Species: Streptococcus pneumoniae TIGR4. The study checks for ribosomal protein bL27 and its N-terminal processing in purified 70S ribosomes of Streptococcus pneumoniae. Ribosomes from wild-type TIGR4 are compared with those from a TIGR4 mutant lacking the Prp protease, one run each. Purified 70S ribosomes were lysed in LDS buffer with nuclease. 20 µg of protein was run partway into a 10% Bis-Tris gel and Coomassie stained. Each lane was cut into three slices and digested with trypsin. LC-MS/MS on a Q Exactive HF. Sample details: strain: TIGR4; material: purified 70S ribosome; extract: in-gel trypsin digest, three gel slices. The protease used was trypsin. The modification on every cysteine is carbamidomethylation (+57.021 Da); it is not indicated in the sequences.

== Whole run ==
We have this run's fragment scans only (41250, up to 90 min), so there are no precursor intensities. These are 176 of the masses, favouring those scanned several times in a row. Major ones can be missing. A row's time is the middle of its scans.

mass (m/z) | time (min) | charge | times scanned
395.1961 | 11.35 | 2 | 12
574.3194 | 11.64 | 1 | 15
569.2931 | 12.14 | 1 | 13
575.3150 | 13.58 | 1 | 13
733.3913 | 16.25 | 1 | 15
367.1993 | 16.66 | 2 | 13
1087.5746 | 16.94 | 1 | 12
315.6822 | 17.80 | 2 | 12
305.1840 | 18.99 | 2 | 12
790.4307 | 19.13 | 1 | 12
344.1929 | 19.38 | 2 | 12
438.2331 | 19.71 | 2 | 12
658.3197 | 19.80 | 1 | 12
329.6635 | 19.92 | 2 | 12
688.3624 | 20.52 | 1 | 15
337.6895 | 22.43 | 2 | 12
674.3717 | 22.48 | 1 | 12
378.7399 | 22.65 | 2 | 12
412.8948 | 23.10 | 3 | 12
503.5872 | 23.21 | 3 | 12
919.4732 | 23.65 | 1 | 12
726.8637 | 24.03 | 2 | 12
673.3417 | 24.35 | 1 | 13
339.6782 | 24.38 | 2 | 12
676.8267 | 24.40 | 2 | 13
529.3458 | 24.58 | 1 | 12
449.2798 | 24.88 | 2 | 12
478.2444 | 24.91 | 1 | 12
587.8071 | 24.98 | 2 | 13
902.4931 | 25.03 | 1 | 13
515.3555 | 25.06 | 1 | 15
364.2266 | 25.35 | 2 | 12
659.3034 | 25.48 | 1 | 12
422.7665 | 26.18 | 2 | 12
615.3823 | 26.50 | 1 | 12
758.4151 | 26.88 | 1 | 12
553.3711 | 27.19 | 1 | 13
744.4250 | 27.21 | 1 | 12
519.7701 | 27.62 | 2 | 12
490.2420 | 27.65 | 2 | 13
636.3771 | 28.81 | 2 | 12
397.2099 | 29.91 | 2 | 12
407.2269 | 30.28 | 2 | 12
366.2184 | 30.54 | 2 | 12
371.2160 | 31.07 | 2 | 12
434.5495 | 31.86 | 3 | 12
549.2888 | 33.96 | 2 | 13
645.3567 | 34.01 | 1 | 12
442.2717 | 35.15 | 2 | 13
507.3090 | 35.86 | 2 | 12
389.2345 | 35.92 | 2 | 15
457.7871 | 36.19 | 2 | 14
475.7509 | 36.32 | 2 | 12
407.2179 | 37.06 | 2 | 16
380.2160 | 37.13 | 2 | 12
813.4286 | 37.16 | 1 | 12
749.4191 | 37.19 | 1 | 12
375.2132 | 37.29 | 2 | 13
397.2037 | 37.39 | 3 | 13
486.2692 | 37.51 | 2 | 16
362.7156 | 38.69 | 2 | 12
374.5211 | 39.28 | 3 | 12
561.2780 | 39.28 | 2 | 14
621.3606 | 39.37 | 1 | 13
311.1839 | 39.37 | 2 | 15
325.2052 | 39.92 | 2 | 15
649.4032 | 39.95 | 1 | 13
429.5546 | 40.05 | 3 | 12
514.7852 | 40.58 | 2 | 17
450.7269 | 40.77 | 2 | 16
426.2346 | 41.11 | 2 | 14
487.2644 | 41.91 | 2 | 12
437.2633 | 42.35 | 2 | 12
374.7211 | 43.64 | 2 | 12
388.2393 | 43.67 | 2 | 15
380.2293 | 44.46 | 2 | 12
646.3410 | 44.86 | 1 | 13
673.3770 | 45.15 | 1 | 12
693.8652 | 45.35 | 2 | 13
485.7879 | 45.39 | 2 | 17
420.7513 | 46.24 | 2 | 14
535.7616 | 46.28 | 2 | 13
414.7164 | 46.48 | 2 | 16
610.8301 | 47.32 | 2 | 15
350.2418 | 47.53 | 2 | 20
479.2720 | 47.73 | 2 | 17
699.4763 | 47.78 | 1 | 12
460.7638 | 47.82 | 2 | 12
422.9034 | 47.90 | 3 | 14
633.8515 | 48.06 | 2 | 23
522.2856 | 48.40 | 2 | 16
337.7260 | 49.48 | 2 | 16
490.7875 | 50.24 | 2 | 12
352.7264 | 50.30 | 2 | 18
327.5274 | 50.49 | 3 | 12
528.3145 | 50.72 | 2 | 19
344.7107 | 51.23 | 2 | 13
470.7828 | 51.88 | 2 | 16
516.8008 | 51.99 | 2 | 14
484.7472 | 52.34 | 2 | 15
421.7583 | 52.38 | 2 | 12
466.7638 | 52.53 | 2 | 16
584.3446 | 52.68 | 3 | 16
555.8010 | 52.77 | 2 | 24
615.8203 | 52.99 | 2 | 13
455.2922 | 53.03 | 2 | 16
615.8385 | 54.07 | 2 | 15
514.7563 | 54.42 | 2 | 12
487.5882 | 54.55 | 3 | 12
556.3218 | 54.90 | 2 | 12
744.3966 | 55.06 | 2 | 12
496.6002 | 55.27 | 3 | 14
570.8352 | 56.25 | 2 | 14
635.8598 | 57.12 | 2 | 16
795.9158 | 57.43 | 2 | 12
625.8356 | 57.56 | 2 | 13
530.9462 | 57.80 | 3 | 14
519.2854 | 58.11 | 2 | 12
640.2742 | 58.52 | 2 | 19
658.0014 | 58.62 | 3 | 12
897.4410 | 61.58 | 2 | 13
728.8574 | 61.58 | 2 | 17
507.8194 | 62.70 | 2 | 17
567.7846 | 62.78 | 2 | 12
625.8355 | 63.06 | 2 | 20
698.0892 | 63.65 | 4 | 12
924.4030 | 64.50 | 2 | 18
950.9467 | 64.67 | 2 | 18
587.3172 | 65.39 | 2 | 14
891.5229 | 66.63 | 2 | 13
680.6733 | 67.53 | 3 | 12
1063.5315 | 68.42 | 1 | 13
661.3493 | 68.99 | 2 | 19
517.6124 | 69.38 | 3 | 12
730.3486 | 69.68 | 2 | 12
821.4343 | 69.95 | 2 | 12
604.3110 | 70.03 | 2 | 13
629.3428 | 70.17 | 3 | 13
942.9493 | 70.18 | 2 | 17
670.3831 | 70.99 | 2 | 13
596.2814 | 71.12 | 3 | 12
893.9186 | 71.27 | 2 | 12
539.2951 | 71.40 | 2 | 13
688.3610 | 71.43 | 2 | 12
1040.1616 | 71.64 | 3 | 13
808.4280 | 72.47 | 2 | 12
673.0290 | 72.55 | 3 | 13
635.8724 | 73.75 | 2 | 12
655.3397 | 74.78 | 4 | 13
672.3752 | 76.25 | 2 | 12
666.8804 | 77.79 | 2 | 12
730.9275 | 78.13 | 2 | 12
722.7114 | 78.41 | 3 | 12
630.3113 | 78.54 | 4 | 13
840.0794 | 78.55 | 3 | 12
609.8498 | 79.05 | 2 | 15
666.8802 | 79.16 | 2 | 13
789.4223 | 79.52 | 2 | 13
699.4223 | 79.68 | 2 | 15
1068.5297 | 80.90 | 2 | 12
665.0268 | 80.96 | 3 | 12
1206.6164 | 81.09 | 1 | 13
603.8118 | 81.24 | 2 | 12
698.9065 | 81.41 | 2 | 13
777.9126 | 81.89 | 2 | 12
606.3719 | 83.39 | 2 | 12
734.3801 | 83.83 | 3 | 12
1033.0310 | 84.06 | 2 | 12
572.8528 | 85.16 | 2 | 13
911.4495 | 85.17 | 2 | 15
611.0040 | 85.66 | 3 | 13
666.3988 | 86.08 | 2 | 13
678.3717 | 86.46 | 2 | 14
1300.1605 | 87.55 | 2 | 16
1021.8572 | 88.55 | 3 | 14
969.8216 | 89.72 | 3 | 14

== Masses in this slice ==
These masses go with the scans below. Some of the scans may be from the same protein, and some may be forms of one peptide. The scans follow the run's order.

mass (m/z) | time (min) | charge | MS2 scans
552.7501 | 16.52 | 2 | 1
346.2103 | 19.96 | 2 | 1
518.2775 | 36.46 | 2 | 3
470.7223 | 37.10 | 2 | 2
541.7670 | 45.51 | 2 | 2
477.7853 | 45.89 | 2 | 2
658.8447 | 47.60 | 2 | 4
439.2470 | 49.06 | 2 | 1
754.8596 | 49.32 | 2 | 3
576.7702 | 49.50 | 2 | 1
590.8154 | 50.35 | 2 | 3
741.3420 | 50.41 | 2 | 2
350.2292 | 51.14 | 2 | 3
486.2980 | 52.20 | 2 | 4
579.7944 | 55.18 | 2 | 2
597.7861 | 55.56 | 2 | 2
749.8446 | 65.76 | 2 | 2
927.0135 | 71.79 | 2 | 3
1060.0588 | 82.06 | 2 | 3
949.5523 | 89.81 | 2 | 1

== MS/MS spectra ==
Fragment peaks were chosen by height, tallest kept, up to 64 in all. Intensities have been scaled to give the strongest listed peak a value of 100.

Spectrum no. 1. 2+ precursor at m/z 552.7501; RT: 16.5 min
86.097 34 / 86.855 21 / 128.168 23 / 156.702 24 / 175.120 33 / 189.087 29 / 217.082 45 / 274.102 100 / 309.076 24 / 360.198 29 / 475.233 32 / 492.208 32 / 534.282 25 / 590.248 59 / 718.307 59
Peptide call: TDGLQDDANR (almost certain, 99%)
Peak labels: 86.097 -> immonium L/I, 175.120 -> y1, 189.087 -> a2, 217.082 -> b2, 274.102 -> b3, 360.198 -> y3, 475.233 -> y4, 590.248 -> y5, 718.307 -> y6

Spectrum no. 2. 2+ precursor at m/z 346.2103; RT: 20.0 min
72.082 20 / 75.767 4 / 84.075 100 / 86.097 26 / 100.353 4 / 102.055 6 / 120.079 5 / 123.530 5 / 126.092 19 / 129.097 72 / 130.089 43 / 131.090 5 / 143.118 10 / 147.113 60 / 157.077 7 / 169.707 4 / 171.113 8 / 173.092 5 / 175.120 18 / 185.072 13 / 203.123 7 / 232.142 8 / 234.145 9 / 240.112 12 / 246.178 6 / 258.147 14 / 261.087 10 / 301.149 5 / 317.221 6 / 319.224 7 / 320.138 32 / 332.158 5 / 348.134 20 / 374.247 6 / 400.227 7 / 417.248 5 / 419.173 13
Peptide call: no confident match

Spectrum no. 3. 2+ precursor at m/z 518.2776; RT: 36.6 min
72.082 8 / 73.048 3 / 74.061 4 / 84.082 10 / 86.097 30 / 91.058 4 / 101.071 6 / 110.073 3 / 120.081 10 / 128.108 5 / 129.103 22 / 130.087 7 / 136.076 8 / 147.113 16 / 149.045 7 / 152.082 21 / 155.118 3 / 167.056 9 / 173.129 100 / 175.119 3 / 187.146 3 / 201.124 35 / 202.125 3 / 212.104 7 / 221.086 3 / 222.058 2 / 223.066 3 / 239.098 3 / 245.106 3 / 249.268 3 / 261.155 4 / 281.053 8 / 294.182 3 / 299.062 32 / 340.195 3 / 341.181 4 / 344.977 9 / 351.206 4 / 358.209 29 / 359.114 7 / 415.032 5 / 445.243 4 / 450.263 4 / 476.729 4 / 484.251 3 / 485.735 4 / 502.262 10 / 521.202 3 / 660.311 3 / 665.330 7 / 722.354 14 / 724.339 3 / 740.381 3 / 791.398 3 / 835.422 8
Peptide call: TVIGYGSPNK (almost certain, 99%)
Peak labels: 72.082 -> immonium V, 74.061 -> a1, 84.082 -> immonium K-NH3, 86.097 -> immonium L/I, 129.103 -> y1-H2O, 130.087 -> y1-NH3, 136.076 -> immonium Y, 147.113 -> y1, 173.129 -> a2, 201.124 -> b2, 212.104 -> int(PN), 261.155 -> y2, 341.181 -> y3-NH3, 358.209 -> y3, 445.243 -> y4, 484.251 -> y5-H2O, 502.262 -> y5, 665.330 -> y6, 722.354 -> y7, 835.422 -> y8

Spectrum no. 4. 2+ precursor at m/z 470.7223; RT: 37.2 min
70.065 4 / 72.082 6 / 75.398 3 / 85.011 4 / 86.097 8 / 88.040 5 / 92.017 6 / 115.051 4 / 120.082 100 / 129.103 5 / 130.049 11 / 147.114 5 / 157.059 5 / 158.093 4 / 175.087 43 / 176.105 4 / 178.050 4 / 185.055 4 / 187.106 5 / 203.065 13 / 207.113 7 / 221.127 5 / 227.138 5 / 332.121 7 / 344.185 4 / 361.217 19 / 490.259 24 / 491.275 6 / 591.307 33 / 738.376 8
Peptide call: DSFTESVR (almost certain, 99%)
Peak labels: 72.082 -> immonium V, 88.040 -> a1, 120.082 -> immonium F, 158.093 -> y1-NH3, 185.055 -> b2-H2O, 187.106 -> int(SV), 203.065 -> b2, 332.121 -> b3-H2O, 361.217 -> y3, 490.259 -> y4, 591.307 -> y5, 738.376 -> y6

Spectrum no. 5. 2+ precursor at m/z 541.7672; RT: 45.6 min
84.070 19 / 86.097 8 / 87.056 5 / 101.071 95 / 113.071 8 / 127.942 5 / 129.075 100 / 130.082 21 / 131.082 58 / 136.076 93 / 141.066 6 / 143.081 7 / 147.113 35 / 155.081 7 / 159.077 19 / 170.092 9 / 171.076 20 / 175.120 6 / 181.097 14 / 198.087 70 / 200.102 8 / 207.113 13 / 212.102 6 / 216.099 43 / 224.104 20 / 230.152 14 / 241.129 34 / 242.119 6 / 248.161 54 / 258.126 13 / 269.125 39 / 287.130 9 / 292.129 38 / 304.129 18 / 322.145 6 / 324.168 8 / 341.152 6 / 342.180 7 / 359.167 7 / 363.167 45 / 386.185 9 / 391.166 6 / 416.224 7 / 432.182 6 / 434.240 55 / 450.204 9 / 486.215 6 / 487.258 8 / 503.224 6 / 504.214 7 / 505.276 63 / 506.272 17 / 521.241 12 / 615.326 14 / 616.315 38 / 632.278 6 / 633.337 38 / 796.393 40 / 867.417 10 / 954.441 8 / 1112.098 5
Peptide call: GASAYQAWTK (almost certain, 99%)
Peak labels: 101.071 -> a2, 131.082 -> int(AS-CO), 136.076 -> immonium Y, 141.066 -> int(AS-H2O), 147.113 -> y1, 159.077 -> int(AS), 198.087 -> b3-H2O, 200.102 -> int(QA), 216.099 -> b3, 230.152 -> y2-H2O, 248.161 -> y2, 258.126 -> int(AW), 269.125 -> b4-H2O, 287.130 -> b4, 292.129 -> int(YQ), 363.167 -> int(AYQ), 386.185 -> int(QAW), 416.224 -> y3-H2O, 432.182 -> b5-H2O, 434.240 -> y3, 450.204 -> b5, 505.276 -> y4, 615.326 -> y5-H2O, 616.315 -> y5-NH3, 632.278 -> b7-NH3, 633.337 -> y5, 796.393 -> y6

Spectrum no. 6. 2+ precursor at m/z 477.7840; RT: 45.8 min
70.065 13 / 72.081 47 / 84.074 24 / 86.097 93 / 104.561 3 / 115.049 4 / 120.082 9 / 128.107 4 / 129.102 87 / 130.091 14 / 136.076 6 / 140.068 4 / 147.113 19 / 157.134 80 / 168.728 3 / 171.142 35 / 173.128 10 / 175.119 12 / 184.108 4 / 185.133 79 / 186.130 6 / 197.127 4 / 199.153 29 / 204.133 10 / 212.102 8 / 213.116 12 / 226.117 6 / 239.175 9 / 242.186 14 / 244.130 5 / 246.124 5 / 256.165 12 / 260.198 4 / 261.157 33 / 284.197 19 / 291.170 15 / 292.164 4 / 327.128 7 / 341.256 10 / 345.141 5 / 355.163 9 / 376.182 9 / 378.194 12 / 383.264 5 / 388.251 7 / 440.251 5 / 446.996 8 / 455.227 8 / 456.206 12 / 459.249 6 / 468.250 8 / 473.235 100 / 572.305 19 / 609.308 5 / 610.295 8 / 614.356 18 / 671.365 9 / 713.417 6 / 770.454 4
Peptide call: ALVVVPDNK (almost certain, 99%)
Peak labels: 70.065 -> immonium P, 72.081 -> immonium V, 86.097 -> immonium L/I, 129.102 -> y1-H2O, 147.113 -> y1, 157.134 -> a2, 197.127 -> int(VP), 244.130 -> y2-NH3, 261.157 -> y2, 284.197 -> b3, 327.128 -> int(PDN), 376.182 -> y3, 383.264 -> b4, 455.227 -> y4-H2O, 456.206 -> y4-NH3, 473.235 -> y4, 572.305 -> y5, 671.365 -> y6, 770.454 -> y7

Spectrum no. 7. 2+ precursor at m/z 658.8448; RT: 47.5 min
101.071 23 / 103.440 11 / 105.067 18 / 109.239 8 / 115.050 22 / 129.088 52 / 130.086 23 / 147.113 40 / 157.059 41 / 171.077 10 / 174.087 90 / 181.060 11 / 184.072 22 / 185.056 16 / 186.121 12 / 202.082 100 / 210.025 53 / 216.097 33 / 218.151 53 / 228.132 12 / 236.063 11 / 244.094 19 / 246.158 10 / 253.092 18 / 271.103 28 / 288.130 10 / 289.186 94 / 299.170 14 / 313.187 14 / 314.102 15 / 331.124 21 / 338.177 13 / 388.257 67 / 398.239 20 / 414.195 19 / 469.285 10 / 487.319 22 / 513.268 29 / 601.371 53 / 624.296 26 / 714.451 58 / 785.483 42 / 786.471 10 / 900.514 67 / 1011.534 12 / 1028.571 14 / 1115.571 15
Peptide call: NSSQDALNVVAAK (almost certain, 99%)
Peak labels: 101.071 -> immonium Q, 130.086 -> y1-NH3, 147.113 -> y1, 174.087 -> a2, 184.072 -> b2-H2O, 185.056 -> b2-NH3, 202.082 -> b2, 216.097 -> int(SQ), 218.151 -> y2, 228.132 -> int(LN), 244.094 -> int(QD), 271.103 -> b3-H2O, 289.186 -> y3, 299.170 -> int(ALN), 313.187 -> int(NVV), 331.124 -> int(SQD), 388.257 -> y4, 398.239 -> int(ALNV), 414.195 -> int(DALN), 487.319 -> y5, 601.371 -> y6, 714.451 -> y7, 785.483 -> y8, 900.514 -> y9, 1028.571 -> y10

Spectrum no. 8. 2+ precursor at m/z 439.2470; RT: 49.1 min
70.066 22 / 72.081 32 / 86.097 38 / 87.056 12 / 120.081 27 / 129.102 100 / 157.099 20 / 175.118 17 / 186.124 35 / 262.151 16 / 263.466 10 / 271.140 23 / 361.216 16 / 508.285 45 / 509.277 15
Peptide call: GVNVFVSR (almost certain, 99%)
Peak labels: 72.081 -> immonium V, 87.056 -> immonium N, 120.081 -> immonium F, 129.102 -> a2, 157.099 -> b2, 175.118 -> y1, 262.151 -> y2, 271.140 -> b3, 361.216 -> y3, 508.285 -> y4

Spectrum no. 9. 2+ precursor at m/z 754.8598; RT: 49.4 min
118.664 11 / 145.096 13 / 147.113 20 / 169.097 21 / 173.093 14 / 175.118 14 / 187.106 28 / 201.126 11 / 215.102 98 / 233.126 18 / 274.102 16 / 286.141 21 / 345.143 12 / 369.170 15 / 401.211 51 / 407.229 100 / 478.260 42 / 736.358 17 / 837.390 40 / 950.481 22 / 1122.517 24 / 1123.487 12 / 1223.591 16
Peptide call: VDATGDITEEAPYK (almost certain, 99%)
Peak labels: 145.096 -> int(AT-CO), 147.113 -> y1, 169.097 -> int(AP), 173.093 -> int(AT), 187.106 -> a2, 215.102 -> b2, 274.102 -> int(TGD), 286.141 -> b3, 369.170 -> b4-H2O, 407.229 -> y3, 478.260 -> y4, 736.358 -> y6, 837.390 -> y7, 950.481 -> y8, 1122.517 -> y10, 1223.591 -> y11

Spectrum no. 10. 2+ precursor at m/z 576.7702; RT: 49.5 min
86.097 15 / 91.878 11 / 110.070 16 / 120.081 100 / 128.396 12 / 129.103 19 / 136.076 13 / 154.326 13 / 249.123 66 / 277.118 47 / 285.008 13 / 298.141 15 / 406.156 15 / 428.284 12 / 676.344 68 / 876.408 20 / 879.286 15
Peptide call: FEEAPAEFGR (highly likely, 90%)
Peak labels: 120.081 -> immonium F, 249.123 -> a2, 277.118 -> b2, 298.141 -> int(EAP), 406.156 -> b3, 676.344 -> y6, 876.408 -> y8

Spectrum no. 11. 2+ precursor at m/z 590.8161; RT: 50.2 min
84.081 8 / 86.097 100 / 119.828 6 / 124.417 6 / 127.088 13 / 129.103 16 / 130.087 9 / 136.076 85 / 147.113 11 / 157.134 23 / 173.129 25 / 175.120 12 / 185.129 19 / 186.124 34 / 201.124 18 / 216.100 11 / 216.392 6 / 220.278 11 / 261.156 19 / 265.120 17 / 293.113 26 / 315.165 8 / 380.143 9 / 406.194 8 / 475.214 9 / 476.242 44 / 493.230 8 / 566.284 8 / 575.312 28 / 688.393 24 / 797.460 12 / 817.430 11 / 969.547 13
Peptide call: LSYELVSQNK (almost certain, 99%)
Peak labels: 84.081 -> immonium K-NH3, 86.097 -> immonium L/I, 129.103 -> y1-H2O, 130.087 -> y1-NH3, 136.076 -> immonium Y, 147.113 -> y1, 173.129 -> a2, 201.124 -> b2, 261.156 -> y2, 293.113 -> int(YE), 315.165 -> int(VSQ), 380.143 -> int(SYE), 406.194 -> int(YEL), 475.214 -> b4-H2O, 476.242 -> y4, 493.230 -> b4, 575.312 -> y5, 688.393 -> y6, 817.430 -> y7

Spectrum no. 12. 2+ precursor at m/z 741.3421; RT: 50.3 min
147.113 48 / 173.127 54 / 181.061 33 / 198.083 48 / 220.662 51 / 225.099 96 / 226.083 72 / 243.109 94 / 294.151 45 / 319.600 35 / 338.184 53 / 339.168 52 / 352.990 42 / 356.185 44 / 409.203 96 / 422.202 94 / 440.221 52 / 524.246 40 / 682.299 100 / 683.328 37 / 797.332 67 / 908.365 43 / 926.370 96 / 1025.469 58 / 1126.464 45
Peptide call: QNLTVEDGTDFDK (almost certain, 99%)
Peak labels: 147.113 -> y1, 225.099 -> b2-H2O, 226.083 -> b2-NH3, 243.109 -> b2, 338.184 -> b3-H2O, 339.168 -> b3-NH3, 409.203 -> y3, 440.221 -> b4-NH3, 682.299 -> y6, 797.332 -> y7, 908.365 -> y8-H2O, 926.370 -> y8

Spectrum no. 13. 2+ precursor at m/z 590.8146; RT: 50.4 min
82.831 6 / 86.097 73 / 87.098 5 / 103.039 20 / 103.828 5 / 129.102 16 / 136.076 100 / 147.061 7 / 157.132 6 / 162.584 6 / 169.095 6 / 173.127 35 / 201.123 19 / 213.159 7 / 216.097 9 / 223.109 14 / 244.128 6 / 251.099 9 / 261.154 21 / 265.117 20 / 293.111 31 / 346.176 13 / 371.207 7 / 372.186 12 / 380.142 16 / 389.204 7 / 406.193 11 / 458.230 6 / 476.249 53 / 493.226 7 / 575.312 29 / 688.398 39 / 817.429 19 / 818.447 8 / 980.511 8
Same precursor as scan 11 and at about the same time. Shared peaks include that scan's b2, b4, y2, y4, y5, y6 and y7.
Peptide call: LSYELVSQNK (almost certain, 99%)
Peak labels: 86.097 -> immonium L/I, 129.102 -> y1-H2O, 136.076 -> immonium Y, 173.127 -> a2, 201.123 -> b2, 213.159 -> int(LV), 216.097 -> int(SQ), 223.109 -> int(SY-CO), 244.128 -> y2-NH3, 251.099 -> int(SY), 261.154 -> y2, 265.117 -> int(YE-CO), 293.111 -> int(YE), 346.176 -> b3-H2O, 372.186 -> y3-NH3, 380.142 -> int(SYE), 406.193 -> int(YEL), 458.230 -> y4-H2O, 476.249 -> y4, 493.226 -> b4, 575.312 -> y5, 688.398 -> y6, 817.429 -> y7, 980.511 -> y8

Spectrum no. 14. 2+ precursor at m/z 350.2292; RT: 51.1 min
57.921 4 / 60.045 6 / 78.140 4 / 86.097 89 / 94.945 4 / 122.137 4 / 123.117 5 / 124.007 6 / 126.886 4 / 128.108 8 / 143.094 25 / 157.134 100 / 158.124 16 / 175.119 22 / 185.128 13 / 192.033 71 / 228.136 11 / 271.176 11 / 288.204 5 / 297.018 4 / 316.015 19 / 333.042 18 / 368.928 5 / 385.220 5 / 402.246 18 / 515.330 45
Peptide call: AILGIGR (about even, 55%); else other (about even, 45%)
Peak labels: 86.097 -> immonium L/I, 157.134 -> a2, 175.119 -> y1, 185.128 -> b2, 228.136 -> int(GIG), 385.220 -> y4-NH3, 402.246 -> y4, 515.330 -> y5

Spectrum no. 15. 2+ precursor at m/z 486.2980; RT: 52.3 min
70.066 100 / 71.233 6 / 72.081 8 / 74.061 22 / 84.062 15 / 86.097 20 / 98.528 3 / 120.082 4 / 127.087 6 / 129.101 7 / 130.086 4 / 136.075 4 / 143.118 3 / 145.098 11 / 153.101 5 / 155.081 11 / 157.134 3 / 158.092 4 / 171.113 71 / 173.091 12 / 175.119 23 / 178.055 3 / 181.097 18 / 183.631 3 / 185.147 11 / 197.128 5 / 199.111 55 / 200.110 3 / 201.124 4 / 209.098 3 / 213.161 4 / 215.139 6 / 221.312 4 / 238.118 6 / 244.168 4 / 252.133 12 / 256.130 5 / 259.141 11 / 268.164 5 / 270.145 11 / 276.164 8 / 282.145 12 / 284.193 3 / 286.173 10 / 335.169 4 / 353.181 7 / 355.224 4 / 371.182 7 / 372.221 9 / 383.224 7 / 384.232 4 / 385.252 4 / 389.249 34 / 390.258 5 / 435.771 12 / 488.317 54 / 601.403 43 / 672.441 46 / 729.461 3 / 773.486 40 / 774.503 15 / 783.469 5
Peptide call: TPTALVLTR (almost certain, 99%)
Peak labels: 70.066 -> immonium P, 72.081 -> immonium V, 74.061 -> a1, 86.097 -> immonium L/I, 145.098 -> int(TA-CO), 155.081 -> int(TA-H2O), 158.092 -> y1-NH3, 171.113 -> a2, 173.091 -> int(TA), 175.119 -> y1, 181.097 -> b2-H2O, 197.128 -> int(LT-H2O), 199.111 -> b2, 213.161 -> int(LV), 215.139 -> int(LT), 252.133 -> int(PTA-H2O), 259.141 -> y2-NH3, 268.164 -> int(TAL-H2O), 270.145 -> int(PTA), 276.164 -> y2, 282.145 -> b3-H2O, 286.173 -> int(TAL), 353.181 -> b4-H2O, 372.221 -> y3-NH3, 389.249 -> y3, 435.771 -> y8^2+, 488.317 -> y4, 601.403 -> y5, 672.441 -> y6, 773.486 -> y7

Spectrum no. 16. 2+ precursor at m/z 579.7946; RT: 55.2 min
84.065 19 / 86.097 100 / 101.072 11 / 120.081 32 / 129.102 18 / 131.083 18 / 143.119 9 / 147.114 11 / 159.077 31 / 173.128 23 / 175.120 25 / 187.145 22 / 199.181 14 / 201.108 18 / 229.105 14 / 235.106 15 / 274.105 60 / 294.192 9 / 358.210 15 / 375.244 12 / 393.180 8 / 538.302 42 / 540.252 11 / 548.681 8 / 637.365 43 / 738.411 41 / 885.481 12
Peptide call: TGDFTVYTVR (almost certain, 99%)
Peak labels: 120.081 -> immonium F, 131.083 -> a2, 159.077 -> b2, 175.120 -> y1, 274.105 -> b3, 358.210 -> y3-NH3, 538.302 -> y4, 637.365 -> y5, 738.411 -> y6, 885.481 -> y7

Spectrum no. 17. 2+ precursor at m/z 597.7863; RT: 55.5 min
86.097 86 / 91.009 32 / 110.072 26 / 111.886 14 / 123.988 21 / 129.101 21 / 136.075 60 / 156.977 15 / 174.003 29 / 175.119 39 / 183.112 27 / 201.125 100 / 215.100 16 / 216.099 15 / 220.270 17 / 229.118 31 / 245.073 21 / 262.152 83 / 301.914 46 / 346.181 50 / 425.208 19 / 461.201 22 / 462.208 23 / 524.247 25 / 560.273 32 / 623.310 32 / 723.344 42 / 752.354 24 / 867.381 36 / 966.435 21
Peptide call: EVVDEVFDSR (almost certain, 99%)
Peak labels: 175.119 -> y1, 201.125 -> a2, 215.100 -> int(VD), 229.118 -> b2, 262.152 -> y2, 425.208 -> b4-H2O, 524.247 -> y4, 623.310 -> y5, 752.354 -> y6, 867.381 -> y7, 966.435 -> y8

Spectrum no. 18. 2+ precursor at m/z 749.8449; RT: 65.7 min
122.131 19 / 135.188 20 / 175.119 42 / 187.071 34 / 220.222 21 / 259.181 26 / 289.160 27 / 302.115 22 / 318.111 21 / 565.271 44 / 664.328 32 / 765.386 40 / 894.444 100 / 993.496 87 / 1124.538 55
Peptide call: GESTMVETVFENR (almost certain, 99%)
Peak labels: 175.119 -> y1, 187.071 -> b2, 289.160 -> y2, 565.271 -> y4, 765.386 -> y6, 993.496 -> y8, 1124.538 -> y9

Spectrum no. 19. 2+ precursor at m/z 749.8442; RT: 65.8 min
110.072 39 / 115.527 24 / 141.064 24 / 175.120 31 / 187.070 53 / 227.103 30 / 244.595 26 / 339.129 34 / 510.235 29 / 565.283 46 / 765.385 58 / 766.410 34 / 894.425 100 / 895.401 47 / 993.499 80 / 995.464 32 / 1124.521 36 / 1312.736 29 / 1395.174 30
Same precursor as scan 18 and at about the same time. The peaks in common include scan 18's b2, y1, y6, y8 and y9.
Peptide call: GESTMVETVFENR (almost certain, 99%)
Peak labels: 175.120 -> y1, 187.070 -> b2, 765.385 -> y6, 894.425 -> y7, 993.499 -> y8, 1124.521 -> y9

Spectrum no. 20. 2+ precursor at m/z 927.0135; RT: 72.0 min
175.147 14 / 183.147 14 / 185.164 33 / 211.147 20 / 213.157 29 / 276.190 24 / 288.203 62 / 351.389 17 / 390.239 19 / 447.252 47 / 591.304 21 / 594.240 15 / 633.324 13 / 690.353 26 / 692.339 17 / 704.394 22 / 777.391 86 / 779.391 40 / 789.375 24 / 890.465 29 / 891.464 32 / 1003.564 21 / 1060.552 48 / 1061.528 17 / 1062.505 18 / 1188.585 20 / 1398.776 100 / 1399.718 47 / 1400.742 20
Peptide call: IVGGQPLQGAEVLSTDLR (highly likely, 90%)
Peak labels: 185.164 -> a2, 213.157 -> b2, 288.203 -> y2, 591.304 -> y5, 704.394 -> y6, 1060.552 -> y10, 1398.776 -> y13

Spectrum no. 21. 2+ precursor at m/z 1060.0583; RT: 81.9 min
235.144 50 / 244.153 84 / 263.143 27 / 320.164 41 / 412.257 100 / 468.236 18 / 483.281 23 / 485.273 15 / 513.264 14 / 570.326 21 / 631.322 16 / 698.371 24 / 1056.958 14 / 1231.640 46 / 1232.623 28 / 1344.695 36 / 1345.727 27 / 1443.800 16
Peptide call: YVGLDGAVLGIDTFGASAPAPK (highly likely, 90%)
Peak labels: 235.144 -> a2, 263.143 -> b2, 320.164 -> b3, 412.257 -> y4, 570.326 -> y6, 698.371 -> y8, 1231.640 -> y13, 1344.695 -> y14, 1443.800 -> y15

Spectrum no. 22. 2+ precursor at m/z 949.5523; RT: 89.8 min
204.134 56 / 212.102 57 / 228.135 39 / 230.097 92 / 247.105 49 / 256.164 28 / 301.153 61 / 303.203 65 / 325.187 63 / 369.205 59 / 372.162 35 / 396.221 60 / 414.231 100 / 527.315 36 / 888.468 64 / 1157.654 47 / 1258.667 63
Peptide call: ASAALILTGLVAQGETVVGK (highly likely, 90%)
Peak labels: 204.134 -> y2, 212.102 -> b3-H2O, 256.164 -> int(AAL), 301.153 -> b4, 303.203 -> y3, 396.221 -> b5-H2O, 414.231 -> b5, 527.315 -> b6, 888.468 -> y9, 1157.654 -> y12

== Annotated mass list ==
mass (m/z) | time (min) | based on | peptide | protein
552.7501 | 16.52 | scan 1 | TDGLQDDANR | tkt
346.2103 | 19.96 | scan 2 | unassigned | -
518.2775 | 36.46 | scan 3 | TVIGYGSPNK | tkt
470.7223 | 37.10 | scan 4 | DSFTESVR | tkt
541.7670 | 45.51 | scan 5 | GASAYQAWTK | tkt
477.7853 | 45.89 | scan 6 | ALVVVPDNK | nusA
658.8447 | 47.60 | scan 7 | NSSQDALNVVAAK | tkt
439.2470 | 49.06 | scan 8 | GVNVFVSR | nusA
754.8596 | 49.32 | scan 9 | VDATGDITEEAPYK | murA1
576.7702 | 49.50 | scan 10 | FEEAPAEFGR | nusA
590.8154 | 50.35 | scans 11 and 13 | LSYELVSQNK | CBS domain protein (A0A0H2URP2)
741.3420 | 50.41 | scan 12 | QNLTVEDGTDFDK | tkt
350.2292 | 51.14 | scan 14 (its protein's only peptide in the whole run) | AILGIGR (uncertain) | Phosphotransferase enzyme family (A0A098AQ64), if the peptide is right (rests on one peptide)
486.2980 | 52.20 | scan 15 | TPTALVLTR | tkt
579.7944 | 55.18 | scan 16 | TGDFTVYTVR | nusA
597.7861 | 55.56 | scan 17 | EVVDEVFDSR | nusA
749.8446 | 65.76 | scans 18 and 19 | GESTMVETVFENR | murA1
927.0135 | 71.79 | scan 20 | IVGGQPLQGAEVLSTDLR | murA1
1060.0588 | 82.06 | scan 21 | YVGLDGAVLGIDTFGASAPAPK | tkt
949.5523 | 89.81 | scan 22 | ASAALILTGLVAQGETVVGK | murA1

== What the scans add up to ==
- Scans 1, 3, 4, 5, 7, 12, 15 and 21: 8 peptides of Probable transketolase (tkt, P22976). These scans cover residues 194-201, 243-252, 300-309, 355-367, 388-397, 509-530 and 617-638 of its 658 residues.
- Scans 6, 8, 10, 16 and 17: 5 peptides of Transcription termination/antitermination protein NusA (nusA, A0A0H2UP18). These scans cover residues 53-72, 95-104, 191-198 and 319-327 of its 378 residues.
- Scans 9, 18, 19, 20 and 22: 4 peptides of UDP-N-acetylglucosamine 1-carboxyvinyltransferase 1 (murA1, Q97NQ4). These scans cover residues 77-90, 323-335 and 358-395 of its 427 residues.